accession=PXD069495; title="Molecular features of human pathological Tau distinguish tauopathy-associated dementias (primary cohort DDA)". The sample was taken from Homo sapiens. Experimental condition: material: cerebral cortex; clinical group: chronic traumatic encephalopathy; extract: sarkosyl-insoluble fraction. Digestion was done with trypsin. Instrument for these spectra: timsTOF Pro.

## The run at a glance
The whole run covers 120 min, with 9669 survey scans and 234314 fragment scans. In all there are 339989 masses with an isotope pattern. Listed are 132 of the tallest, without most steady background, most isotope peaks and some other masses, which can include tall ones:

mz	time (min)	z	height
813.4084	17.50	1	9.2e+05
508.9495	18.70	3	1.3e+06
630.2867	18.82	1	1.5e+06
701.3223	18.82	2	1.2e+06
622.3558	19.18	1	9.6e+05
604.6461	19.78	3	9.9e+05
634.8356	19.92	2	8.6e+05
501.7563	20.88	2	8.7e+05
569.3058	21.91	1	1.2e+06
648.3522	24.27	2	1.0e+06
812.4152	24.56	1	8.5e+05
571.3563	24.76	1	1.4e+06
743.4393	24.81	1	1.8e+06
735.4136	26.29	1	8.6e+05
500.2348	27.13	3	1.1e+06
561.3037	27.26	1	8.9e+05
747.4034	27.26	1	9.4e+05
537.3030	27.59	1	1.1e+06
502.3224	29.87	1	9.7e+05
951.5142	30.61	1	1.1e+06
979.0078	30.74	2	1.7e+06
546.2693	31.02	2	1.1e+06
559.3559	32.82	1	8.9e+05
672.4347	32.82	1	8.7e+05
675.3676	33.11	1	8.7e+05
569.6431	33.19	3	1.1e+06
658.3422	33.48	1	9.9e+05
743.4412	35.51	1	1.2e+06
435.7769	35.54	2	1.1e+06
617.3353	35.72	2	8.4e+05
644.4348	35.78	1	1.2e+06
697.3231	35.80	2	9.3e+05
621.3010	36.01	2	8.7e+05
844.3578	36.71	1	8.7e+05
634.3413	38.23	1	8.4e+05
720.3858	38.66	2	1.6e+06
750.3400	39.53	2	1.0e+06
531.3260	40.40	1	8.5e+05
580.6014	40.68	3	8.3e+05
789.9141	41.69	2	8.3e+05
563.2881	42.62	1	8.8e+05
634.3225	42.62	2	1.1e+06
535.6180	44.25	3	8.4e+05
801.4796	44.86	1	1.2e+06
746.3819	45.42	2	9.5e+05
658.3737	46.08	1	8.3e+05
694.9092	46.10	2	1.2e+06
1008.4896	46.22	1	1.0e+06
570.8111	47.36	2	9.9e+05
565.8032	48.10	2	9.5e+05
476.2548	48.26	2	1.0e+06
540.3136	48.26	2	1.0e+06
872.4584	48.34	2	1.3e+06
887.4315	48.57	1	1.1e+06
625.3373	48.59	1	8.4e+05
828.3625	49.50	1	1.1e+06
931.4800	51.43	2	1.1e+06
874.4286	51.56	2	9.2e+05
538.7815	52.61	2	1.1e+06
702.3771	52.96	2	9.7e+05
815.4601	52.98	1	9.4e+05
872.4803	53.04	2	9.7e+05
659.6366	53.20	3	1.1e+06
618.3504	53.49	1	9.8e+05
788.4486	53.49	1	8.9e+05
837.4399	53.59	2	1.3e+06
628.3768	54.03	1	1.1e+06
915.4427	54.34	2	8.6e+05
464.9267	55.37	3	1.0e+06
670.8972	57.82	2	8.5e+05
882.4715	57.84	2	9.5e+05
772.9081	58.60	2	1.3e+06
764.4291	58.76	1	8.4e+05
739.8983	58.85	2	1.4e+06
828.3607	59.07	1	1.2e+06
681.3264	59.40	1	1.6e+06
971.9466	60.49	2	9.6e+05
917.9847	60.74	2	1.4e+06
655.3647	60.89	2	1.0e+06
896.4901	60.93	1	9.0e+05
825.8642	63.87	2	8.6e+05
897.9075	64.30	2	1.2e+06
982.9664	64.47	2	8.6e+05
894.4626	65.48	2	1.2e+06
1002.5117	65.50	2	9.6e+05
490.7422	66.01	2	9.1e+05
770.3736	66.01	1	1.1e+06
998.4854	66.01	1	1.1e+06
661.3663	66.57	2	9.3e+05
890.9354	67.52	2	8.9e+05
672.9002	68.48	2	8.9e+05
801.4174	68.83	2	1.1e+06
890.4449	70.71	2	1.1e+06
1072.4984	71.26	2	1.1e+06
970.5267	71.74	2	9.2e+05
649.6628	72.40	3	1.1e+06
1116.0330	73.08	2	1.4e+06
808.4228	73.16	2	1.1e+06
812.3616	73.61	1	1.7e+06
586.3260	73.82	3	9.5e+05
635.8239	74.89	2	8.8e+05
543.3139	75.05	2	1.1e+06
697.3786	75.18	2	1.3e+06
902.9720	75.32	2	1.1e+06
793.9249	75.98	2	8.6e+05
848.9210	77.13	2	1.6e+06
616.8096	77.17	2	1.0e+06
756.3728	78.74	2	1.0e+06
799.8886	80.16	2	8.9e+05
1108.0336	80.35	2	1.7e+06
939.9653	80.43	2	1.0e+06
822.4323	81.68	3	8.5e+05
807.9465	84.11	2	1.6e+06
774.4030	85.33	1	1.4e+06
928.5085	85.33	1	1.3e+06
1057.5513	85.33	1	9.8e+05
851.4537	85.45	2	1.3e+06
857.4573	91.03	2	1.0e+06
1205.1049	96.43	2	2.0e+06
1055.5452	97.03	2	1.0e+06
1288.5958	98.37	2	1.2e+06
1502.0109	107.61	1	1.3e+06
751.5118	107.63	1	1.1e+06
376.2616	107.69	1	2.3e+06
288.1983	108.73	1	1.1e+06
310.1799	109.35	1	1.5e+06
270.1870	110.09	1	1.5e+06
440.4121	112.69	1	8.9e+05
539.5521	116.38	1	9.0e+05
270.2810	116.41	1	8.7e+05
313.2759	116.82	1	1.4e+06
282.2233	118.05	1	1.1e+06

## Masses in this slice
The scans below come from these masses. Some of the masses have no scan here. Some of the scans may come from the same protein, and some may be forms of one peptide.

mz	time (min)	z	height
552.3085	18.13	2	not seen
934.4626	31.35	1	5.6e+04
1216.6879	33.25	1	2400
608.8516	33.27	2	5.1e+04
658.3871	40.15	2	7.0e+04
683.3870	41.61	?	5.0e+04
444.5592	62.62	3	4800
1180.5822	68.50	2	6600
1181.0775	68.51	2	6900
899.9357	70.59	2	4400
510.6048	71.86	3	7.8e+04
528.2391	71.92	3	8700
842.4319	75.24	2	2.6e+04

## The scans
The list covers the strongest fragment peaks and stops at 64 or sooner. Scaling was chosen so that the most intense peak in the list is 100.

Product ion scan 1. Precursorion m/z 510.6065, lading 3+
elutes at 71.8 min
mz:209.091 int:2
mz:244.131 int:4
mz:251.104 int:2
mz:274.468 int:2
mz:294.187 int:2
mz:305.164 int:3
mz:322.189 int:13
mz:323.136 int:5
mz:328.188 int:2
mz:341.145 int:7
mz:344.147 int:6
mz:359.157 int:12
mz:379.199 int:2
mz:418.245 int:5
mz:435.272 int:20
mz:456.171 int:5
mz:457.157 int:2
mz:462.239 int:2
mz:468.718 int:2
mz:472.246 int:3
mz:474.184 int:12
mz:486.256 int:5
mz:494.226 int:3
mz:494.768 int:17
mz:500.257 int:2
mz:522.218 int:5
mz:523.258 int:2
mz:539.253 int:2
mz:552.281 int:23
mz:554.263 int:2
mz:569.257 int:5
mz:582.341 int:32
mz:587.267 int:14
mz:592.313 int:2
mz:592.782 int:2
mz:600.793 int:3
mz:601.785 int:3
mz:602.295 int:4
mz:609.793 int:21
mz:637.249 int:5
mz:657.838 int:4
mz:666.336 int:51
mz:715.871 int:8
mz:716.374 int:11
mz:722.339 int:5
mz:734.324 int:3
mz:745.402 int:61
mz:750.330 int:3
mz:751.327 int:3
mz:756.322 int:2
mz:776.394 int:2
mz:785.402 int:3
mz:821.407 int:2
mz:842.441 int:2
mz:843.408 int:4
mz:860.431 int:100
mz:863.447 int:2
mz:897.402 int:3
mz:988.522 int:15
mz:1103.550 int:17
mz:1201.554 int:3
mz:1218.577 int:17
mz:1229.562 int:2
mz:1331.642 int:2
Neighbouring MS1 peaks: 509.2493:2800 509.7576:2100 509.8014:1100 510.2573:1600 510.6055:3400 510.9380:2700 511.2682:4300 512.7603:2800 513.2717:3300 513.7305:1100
Ions assigned: 322.189 [y2]; 435.272 [y3]; 582.341 [y4]; 745.402 [y5]; 860.431 [y6]; 988.522 [y7]; 494.768 [y7++]; 1103.550 [y8]; 552.281 [y8++]; 1218.577 [y9]; 609.793 [y9++]; 666.336 [y10++]; 715.871 [y11++]; 785.402 [b7]; 305.164 [y2-NH3]; 418.245 [y3-NH3]; 843.408 [y6-NH3]; 486.256 [y7-NH3++]; 1201.554 [y9-NH3]; 600.793 [y9-H2O++]; 244.131 [int. DK]; 328.188 [int. VLD]; 344.147 [int. LDD]; 359.157 [int. DDK]; 474.184 [int. DDKD]; 522.218 [int. DKDY]; 539.253 [int. DYFL]; 554.263 [int. KDYF]; 716.374 [y11++ iso1]
Candidate: VVLDDKDYFLFR
Probability: 99%
From: 10 kDa heat shock protein, mitochondrial (HSPE1, P61604)

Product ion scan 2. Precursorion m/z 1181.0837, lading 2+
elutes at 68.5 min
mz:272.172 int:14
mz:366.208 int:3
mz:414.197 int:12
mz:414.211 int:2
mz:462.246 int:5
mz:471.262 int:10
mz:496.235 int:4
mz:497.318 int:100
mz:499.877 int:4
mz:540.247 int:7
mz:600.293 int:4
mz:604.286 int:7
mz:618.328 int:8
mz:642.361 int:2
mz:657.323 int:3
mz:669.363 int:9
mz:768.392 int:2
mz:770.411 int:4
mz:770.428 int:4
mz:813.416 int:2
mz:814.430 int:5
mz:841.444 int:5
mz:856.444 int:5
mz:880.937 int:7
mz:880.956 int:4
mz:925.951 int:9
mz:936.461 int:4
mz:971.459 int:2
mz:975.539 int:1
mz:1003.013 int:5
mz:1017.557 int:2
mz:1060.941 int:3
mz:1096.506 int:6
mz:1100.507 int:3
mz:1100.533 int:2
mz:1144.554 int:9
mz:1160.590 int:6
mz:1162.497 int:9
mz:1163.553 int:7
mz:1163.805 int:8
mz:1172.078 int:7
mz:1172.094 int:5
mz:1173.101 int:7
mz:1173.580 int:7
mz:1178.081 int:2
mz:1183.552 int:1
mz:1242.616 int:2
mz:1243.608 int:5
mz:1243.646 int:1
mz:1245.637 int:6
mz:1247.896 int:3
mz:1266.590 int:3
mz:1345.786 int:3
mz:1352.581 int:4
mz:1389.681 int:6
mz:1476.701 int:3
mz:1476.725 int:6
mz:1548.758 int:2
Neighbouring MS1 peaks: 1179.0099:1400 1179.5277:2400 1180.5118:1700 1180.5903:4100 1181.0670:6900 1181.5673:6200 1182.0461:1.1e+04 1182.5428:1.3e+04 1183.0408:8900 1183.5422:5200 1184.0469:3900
Ions assigned: 272.172 [y2]; 497.318 [y4]; 669.363 [y6]; 770.411 [y7]; 841.444 [y8]; 1242.616 [y11]; 1389.681 [y12]; 1476.725 [y13]; 880.937 [y17++]; 414.197 [b4]; 600.293 [b6]; 657.323 [b7]; 813.416 [b9]; 496.235 [b5-NH3]; 1100.533 [b12-H2O]; 1172.078 [precursor-NH3++]
Candidate: DQIGVSGGVASFVC(+71.04)QATGDPKPR at M+1
Probability: 85%
Other contenders: DQIGVSGGVASFVC(+71.04)Q(+0.98)ATGDPKPR (prob. 5%)
From: Receptor-type tyrosine-protein phosphatase S (PTPRS, Q13332)

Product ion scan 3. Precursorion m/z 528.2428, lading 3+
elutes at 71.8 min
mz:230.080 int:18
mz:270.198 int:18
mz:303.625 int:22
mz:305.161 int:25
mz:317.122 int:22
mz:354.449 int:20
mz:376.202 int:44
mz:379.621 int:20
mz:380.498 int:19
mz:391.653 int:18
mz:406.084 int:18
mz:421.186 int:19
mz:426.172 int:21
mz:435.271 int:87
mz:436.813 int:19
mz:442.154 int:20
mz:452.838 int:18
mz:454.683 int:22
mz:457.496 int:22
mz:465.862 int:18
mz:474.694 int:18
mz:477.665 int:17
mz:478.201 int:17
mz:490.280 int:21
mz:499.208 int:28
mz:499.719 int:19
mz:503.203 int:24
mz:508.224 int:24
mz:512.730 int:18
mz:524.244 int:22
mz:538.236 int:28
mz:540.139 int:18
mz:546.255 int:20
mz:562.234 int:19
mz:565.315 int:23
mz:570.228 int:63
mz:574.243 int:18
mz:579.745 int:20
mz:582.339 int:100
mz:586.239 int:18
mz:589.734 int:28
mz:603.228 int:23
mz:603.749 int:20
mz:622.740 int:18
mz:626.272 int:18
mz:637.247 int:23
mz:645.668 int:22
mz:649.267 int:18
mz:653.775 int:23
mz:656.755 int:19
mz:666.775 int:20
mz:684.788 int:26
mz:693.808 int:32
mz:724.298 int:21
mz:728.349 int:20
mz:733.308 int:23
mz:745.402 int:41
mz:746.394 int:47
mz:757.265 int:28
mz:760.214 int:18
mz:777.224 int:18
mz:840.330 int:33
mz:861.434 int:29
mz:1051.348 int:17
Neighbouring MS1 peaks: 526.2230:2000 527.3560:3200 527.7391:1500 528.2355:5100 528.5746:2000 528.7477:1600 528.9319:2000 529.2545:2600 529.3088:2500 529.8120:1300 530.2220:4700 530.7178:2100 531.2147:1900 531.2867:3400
Ions assigned: 435.271 [y3]; 582.339 [y4]; 745.402 [y5]; 305.161 [y2-NH3]; 565.315 [y4-NH3]; 570.228 [y8-NH3++]; 733.308 [y11-H2O++]
Candidate: VVLDDKDYFLFR + an iron(III) ion in place of three protons (+52.911 Da) (site open)
Probability: 40%
From: 10 kDa heat shock protein, mitochondrial (HSPE1, P61604), if the peptide is right

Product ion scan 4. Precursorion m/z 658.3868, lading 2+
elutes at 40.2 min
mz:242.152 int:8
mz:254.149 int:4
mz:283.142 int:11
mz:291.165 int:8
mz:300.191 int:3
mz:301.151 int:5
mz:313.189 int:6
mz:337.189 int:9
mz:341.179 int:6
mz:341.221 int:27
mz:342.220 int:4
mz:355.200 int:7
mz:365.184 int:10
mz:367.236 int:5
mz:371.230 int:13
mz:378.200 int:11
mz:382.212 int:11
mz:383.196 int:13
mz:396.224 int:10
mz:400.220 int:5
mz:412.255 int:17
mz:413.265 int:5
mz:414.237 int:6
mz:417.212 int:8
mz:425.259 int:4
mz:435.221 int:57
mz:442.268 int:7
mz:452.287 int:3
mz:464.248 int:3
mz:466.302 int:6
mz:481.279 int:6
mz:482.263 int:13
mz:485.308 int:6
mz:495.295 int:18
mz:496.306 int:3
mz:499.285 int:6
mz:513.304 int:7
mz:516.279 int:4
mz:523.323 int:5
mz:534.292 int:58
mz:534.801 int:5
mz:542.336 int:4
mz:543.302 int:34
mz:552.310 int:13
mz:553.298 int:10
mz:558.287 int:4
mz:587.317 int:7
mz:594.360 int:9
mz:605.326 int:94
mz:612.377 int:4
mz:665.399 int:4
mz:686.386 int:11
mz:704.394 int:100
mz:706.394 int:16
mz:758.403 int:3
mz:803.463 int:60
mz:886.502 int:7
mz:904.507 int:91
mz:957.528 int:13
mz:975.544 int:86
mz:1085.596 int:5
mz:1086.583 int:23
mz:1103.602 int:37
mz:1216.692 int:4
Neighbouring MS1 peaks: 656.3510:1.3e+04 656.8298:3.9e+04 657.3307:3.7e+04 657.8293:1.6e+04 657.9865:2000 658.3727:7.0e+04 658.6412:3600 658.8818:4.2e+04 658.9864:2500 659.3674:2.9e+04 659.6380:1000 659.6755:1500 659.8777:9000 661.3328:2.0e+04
Ions assigned: 291.165 [y3]; 378.200 [y4]; 435.221 [y5]; 534.292 [y6]; 605.326 [y7]; 704.394 [y8]; 803.463 [y9]; 904.507 [y10]; 975.544 [y11]; 1103.602 [y12]; 552.310 [y12++]; 1216.692 [y13]; 341.221 [b3]; 412.255 [b4]; 513.304 [b5]; 612.377 [b6]; 417.212 [y5-H2O]; 516.279 [y6-H2O]; 587.317 [y7-H2O]; 686.386 [y8-H2O]; 886.502 [y10-H2O]; 957.528 [y11-H2O]; 1085.596 [y12-H2O]; 1086.583 [y12-NH3]; 543.302 [y12-H2O++]; 495.295 [b5-H2O]; 594.360 [b6-H2O]; 485.308 [a5]; 242.152 [int. LQ]; 283.142 [int. QAT-H2O]; 300.191 [int. TVV]; 301.151 [int. QAT]; 313.189 [int. LQA]; 371.230 [int. ATVV]; 400.220 [int. QATV]; 414.237 [int. LQAT]
Candidate: VLQATVVAVGSGSK
Probability: 99%
From: 10 kDa heat shock protein, mitochondrial (HSPE1, P61604)

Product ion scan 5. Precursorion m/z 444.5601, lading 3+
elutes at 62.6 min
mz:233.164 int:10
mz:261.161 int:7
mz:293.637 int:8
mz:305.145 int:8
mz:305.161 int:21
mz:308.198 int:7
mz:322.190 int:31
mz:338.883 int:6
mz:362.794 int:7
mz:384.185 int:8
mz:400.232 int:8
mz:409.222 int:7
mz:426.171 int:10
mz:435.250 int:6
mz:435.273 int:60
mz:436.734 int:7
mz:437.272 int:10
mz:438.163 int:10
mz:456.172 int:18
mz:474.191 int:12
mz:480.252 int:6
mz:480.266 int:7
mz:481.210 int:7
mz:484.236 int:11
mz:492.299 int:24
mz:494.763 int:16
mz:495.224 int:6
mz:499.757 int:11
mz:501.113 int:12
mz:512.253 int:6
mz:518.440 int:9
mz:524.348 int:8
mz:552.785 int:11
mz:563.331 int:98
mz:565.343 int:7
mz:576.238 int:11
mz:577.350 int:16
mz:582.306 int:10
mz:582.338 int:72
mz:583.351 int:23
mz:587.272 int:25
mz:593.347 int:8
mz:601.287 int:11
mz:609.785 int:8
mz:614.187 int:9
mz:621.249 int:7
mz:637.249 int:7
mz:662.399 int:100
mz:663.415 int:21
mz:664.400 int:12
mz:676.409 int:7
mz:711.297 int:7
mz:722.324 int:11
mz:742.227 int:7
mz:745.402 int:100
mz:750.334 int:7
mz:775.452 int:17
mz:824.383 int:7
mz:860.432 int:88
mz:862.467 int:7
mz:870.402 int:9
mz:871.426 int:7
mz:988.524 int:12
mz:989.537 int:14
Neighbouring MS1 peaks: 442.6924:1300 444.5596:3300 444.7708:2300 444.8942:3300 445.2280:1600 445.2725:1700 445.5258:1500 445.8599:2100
Against scan 1, this peptide measures about 198.14 Da lighter. The peaks in common include scan 1's y2, y3, y4, y5, y6, y7, y7++ and y9++. Moved by the same mass: scan 1's b7 to 587.272 (b5 here).
Ions assigned: 322.190 [y2]; 435.273 [y3]; 582.338 [y4]; 745.402 [y5]; 860.432 [y6]; 988.524 [y7]; 494.763 [y7++]; 609.785 [y9++]; 587.272 [b5]; 750.334 [b6]; 305.161 [y2-NH3]; 601.287 [y9-NH3++]
Candidate: LDDKDYFLFR
Probability: 99%
From: 10 kDa heat shock protein, mitochondrial (HSPE1, P61604)

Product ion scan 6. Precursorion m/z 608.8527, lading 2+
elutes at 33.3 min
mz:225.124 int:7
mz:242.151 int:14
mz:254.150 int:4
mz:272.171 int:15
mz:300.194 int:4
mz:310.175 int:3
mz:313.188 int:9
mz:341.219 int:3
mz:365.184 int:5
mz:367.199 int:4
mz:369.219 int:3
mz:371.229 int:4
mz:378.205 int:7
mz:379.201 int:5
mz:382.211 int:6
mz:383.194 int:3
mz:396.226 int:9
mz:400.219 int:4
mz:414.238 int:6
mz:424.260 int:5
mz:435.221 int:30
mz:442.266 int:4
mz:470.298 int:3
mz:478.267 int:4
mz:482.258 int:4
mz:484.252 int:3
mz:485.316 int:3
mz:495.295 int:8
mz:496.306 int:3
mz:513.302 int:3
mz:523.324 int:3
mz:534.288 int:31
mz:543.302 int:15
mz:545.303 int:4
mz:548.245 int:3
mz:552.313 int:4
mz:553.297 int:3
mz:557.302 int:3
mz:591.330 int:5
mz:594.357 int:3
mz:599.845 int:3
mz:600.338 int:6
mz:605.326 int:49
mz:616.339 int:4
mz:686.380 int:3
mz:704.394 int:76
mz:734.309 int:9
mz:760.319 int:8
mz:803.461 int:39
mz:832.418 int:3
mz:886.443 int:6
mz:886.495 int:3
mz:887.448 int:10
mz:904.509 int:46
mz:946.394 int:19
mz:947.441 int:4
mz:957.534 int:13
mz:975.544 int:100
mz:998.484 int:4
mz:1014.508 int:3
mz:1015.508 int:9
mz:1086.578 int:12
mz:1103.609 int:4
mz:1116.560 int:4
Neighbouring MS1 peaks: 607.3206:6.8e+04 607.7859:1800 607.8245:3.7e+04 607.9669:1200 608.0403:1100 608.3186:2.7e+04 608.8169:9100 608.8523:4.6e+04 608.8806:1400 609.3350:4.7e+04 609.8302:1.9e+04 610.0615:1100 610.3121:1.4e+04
Against scan 4, the neutral mass is about 99.07 Da lighter. The peaks in common include scan 4's y6, y7, y8, y9, y10, y11, y12 and y12++. Shifted by that mass: scan 4's b3 to 242.151 (b2 here), b4 to 313.188 (b3 here), b5 to 414.238 (b4 here), b6 to 513.302 (b5 here).
Ions assigned: 378.205 [y4]; 435.221 [y5]; 534.288 [y6]; 605.326 [y7]; 704.394 [y8]; 803.461 [y9]; 904.509 [y10]; 975.544 [y11]; 1103.609 [y12]; 552.313 [y12++]; 242.151 [b2]; 313.188 [b3]; 414.238 [b4]; 513.302 [b5]; 686.380 [y8-H2O]; 886.495 [y10-H2O]; 957.534 [y11-H2O]; 1086.578 [y12-NH3]; 543.302 [y12-H2O++]; 225.124 [b2-NH3]; 396.226 [b4-H2O]; 495.295 [b5-H2O]; 594.357 [b6-H2O]; 599.845 [precursor-H2O++]; 600.338 [precursor-NH3++]; 300.194 [int. TVV]; 371.229 [int. ATVV]; 400.219 [int. QATV]
Candidate: LQATVVAVGSGSK
Probability: 99%
From: 10 kDa heat shock protein, mitochondrial (HSPE1, P61604)

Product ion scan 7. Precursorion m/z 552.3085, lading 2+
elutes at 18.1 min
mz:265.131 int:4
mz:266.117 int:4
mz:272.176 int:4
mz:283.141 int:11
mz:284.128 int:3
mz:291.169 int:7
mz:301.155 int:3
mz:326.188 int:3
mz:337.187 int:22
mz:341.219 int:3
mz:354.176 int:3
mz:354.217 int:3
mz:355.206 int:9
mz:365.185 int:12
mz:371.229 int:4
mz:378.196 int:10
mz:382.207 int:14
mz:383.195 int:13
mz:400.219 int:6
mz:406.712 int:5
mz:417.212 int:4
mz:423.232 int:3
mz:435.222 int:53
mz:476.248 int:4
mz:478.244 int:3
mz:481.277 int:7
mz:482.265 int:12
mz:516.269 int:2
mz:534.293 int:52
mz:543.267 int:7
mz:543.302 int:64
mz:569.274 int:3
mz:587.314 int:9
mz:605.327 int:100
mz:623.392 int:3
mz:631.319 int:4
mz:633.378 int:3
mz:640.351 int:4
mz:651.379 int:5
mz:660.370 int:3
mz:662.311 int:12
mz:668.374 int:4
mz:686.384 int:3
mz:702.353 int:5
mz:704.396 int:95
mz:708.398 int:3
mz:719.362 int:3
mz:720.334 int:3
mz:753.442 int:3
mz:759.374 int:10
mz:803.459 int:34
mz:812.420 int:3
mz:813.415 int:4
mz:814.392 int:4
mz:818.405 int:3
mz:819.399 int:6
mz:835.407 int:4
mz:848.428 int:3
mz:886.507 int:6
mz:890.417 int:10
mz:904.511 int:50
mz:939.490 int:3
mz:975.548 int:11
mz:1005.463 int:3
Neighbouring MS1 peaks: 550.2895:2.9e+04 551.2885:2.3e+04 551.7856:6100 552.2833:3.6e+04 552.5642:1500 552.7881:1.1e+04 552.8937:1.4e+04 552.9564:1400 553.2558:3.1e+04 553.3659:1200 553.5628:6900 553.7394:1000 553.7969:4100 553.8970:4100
Relative to scan 6, this peptide measures about 113.09 Da lighter. The peaks in common include that scan's y4, y5, y6, y7, y8, y9, y10 and y11. Shifted by that mass: scan 6's b4 to 301.155 (b3 here), b5 to 400.219 (b4 here).
Ions assigned: 291.169 [y3]; 378.196 [y4]; 435.222 [y5]; 534.293 [y6]; 605.327 [y7]; 704.396 [y8]; 803.459 [y9]; 904.511 [y10]; 975.548 [y11]; 301.155 [b3]; 400.219 [b4]; 417.212 [y5-H2O]; 516.269 [y6-H2O]; 587.314 [y7-H2O]; 686.384 [y8-H2O]; 886.507 [y10-H2O]; 283.141 [b3-H2O]; 284.128 [b3-NH3]; 382.207 [b4-H2O]; 383.195 [b4-NH3]; 481.277 [b5-H2O]; 482.265 [b5-NH3]; 651.379 [b7-H2O]; 708.398 [b8-H2O]; 939.490 [b11-H2O]; 543.302 [precursor-H2O++]; 371.229 [int. ATVV]
Candidate: QATVVAVGSGSK
Probability: 99%
From: 10 kDa heat shock protein, mitochondrial (HSPE1, P61604)

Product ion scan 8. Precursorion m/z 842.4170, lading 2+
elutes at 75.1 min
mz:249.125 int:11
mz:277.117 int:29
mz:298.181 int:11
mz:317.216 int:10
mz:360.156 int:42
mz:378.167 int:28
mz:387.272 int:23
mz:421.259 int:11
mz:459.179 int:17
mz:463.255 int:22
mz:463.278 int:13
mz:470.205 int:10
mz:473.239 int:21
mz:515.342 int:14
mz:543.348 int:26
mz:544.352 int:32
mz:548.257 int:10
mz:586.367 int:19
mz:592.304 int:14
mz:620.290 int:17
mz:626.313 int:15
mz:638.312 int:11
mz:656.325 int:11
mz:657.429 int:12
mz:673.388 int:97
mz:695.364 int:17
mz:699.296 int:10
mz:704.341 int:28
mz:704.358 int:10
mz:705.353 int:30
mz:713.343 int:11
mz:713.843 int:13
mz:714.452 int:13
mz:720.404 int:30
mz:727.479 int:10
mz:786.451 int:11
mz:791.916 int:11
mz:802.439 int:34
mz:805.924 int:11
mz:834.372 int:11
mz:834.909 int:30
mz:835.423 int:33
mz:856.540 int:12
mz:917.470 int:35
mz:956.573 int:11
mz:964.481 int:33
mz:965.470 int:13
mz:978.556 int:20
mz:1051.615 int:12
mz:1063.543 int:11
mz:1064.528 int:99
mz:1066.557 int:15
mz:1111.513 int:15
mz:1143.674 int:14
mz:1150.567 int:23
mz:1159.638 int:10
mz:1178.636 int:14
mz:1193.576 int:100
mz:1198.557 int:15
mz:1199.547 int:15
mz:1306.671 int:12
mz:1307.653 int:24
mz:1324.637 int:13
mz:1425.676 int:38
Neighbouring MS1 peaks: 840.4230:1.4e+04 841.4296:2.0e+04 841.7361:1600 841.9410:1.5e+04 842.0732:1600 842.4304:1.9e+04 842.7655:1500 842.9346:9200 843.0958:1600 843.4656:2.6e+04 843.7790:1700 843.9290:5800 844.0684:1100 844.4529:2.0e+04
Ions assigned: 387.272 [y3]; 586.367 [y6]; 673.388 [y7]; 802.439 [y8]; 917.470 [y9]; 1064.528 [y10]; 1193.576 [y11]; 1306.671 [y12]; 704.358 [y13++]; 277.117 [b2]; 378.167 [b3]; 620.290 [b5]; 695.364 [y13-H2O++]; 360.156 [b3-H2O]; 473.239 [b4-H2O]; 249.125 [a2]
Candidate: FETIEFDESAGAVLR
Probability: 99%
From: Receptor-type tyrosine-protein phosphatase S (PTPRS, Q13332)
Probably mixed in: ESC(+71.04)LEAYTGIVQGLK [z=2] - 317.216 [y3]; 657.429 [y6]; 714.452 [y7]; 978.556 [y9]; 1178.636 [y11]

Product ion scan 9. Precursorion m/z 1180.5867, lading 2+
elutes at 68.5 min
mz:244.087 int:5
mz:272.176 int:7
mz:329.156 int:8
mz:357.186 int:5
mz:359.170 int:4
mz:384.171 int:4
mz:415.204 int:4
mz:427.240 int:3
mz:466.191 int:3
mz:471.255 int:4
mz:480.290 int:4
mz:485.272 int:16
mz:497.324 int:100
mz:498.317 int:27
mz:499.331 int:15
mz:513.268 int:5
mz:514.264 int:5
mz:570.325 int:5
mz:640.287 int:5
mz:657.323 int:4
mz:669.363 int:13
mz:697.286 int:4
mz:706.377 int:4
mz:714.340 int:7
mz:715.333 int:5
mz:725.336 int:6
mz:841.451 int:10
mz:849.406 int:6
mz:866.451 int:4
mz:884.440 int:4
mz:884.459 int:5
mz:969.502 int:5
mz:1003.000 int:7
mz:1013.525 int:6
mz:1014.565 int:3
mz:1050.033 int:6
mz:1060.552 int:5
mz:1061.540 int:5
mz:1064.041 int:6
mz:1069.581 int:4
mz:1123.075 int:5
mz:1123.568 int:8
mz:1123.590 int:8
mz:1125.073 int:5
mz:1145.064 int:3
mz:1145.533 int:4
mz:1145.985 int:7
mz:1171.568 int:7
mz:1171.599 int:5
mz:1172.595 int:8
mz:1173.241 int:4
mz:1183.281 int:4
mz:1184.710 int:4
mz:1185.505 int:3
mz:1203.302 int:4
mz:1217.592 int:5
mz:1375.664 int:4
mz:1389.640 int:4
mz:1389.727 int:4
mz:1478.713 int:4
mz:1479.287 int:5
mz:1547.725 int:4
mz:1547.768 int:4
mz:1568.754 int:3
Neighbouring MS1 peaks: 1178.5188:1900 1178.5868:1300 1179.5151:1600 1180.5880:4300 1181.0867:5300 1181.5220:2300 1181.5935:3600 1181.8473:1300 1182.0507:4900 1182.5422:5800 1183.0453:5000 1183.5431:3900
Ions assigned: 272.176 [y2]; 497.324 [y4]; 669.363 [y6]; 841.451 [y8]; 969.502 [y9]; 1547.768 [y14]; 1123.075 [y22++]; 513.268 [b5]; 657.323 [b7]; 714.340 [b8]; 884.440 [b10]; 1217.592 [b13]; 480.290 [y4-NH3]; 1050.033 [y21-H2O++]; 640.287 [b7-NH3]; 866.451 [b10-H2O]; 485.272 [a5]; 1171.568 [precursor-H2O++]; 1123.568 [y22++ iso1]
Candidate: DQIGVSGGVASFVC(+71.04)QATGDPKPR
Probability: 99%
From: Receptor-type tyrosine-protein phosphatase S (PTPRS, Q13332)

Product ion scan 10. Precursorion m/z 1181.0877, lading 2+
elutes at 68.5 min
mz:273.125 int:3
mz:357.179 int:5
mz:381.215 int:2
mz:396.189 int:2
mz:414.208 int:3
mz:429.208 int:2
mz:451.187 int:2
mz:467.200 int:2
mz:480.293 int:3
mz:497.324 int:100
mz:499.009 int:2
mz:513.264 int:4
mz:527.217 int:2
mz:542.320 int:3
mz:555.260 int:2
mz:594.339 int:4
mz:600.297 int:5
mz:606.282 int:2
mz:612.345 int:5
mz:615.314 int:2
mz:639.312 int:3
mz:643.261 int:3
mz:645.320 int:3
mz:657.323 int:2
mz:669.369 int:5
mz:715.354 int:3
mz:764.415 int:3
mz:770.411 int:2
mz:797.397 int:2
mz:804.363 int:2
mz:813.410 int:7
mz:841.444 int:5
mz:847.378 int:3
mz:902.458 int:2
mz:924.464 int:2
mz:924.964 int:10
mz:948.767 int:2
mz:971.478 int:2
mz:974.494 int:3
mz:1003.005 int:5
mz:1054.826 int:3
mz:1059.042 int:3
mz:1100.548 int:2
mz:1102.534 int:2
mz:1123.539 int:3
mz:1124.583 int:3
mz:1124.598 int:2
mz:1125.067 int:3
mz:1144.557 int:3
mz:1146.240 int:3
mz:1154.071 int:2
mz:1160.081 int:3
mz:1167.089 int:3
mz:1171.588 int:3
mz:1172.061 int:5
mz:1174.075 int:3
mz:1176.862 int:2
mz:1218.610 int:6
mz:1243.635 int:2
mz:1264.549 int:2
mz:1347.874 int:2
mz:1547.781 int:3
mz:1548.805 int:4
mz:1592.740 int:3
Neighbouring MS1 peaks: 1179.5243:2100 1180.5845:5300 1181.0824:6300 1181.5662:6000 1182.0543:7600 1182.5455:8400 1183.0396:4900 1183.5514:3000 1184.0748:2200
Ions assigned: 497.324 [y4]; 612.345 [y5]; 669.369 [y6]; 770.411 [y7]; 841.444 [y8]; 1547.781 [y14]; 924.464 [y18++]; 1059.042 [y21++]; 357.179 [b3]; 513.264 [b5]; 600.297 [b6]; 657.323 [b7]; 813.410 [b9]; 971.478 [b11]; 480.293 [y4-NH3]; 594.339 [y5-H2O]; 396.189 [b4-H2O]; 639.312 [b7-H2O]; 1100.548 [b12-H2O]; 1171.588 [precursor-H2O++]; 1172.061 [precursor-NH3++]; 924.964 [y18++ iso1]
Candidate: DQIGVSGGVASFVC(+71.04)QATGDPKPR at M+1
Probability: 70%
Other contenders: DQIGVSGGVASFVC(+71.04)Q(+0.98)ATGDPKPR (prob. 20%)
From: Receptor-type tyrosine-protein phosphatase S (PTPRS, Q13332)

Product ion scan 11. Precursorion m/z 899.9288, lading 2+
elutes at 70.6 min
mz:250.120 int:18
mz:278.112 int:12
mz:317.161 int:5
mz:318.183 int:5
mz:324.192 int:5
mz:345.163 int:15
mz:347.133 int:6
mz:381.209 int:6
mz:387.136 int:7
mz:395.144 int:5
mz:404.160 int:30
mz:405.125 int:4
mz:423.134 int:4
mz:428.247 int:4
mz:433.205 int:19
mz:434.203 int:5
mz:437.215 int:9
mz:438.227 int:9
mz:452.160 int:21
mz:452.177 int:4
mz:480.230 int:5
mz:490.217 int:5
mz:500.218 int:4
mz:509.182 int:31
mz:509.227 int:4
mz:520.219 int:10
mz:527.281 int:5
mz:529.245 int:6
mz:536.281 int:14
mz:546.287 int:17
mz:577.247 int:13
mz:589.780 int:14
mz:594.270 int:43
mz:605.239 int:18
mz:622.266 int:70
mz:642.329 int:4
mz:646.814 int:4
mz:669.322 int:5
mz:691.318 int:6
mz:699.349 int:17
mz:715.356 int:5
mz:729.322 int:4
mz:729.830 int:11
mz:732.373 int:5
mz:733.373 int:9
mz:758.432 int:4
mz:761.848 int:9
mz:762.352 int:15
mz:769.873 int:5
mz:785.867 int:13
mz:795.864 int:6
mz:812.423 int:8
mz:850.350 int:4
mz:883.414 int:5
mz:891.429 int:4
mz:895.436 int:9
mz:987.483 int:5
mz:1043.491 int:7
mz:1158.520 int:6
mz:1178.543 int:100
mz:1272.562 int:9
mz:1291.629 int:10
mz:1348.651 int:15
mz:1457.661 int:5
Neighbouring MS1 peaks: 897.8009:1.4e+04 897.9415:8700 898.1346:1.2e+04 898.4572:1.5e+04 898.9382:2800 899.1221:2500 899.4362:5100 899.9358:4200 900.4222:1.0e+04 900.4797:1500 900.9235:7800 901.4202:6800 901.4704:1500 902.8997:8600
Ions assigned: 437.215 [y3]; 536.281 [y4]; 699.349 [y5]; 812.423 [y6]; 1043.491 [y8]; 1158.520 [y9]; 1272.562 [y10]; 1457.661 [y13]; 729.322 [y13++]; 785.867 [y14++]; 527.281 [b6]; 324.192 [b3-H2O]; 381.209 [b4-H2O]; 438.227 [b5-H2O]
Candidate: EVLGGANDGC(+71.04)LYVFDR
Probability: 99%
From: DDB1- and CUL4-associated factor 11 (DCAF11, Q8TEB1)
Probably mixed in: NYC(+71.04)GLPGEYWLGNDK [z=2] - 278.112 [b2]; 433.205 [y4]; 452.160 [b3]; 509.182 [b4]; 546.287 [y5]; 622.266 [b5]; 1178.543 [y10]; 1291.629 [y11]; 1348.651 [y12]

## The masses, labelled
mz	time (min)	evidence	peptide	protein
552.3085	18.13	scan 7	QATVVAVGSGSK	HSPE1
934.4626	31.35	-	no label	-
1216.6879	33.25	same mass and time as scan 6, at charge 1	LQATVVAVGSGSK	HSPE1
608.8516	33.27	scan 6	LQATVVAVGSGSK	HSPE1
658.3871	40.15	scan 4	VLQATVVAVGSGSK	HSPE1
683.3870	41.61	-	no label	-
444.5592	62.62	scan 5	LDDKDYFLFR	HSPE1
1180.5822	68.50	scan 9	DQIGVSGGVASFVC(+71.04)QATGDPKPR	PTPRS
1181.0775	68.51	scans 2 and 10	DQIGVSGGVASFVC(+71.04)QATGDPKPR at M+1	PTPRS
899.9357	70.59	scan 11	EVLGGANDGC(+71.04)LYVFDR	DCAF11
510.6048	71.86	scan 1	VVLDDKDYFLFR	HSPE1
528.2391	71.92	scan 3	VVLDDKDYFLFR plus an iron(III) ion in place of three protons (+52.911 Da), site not determined (only a guess)	HSPE1, if the peptide is right
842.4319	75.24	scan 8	FETIEFDESAGAVLR	PTPRS

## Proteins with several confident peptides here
- Scans 1, 4, 5, 6 and 7: 5 peptides of 10 kDa heat shock protein, mitochondrial (HSPE1, P61604). These scans cover residues 41-54 and 81-92 of its 102 residues. Scan 3 may belong here too.
- Scans 2, 8, 9 and 10: 2 peptides of Receptor-type tyrosine-protein phosphatase S (PTPRS, Q13332). These scans cover residues 41-63 and 78-92 of its 1948 residues.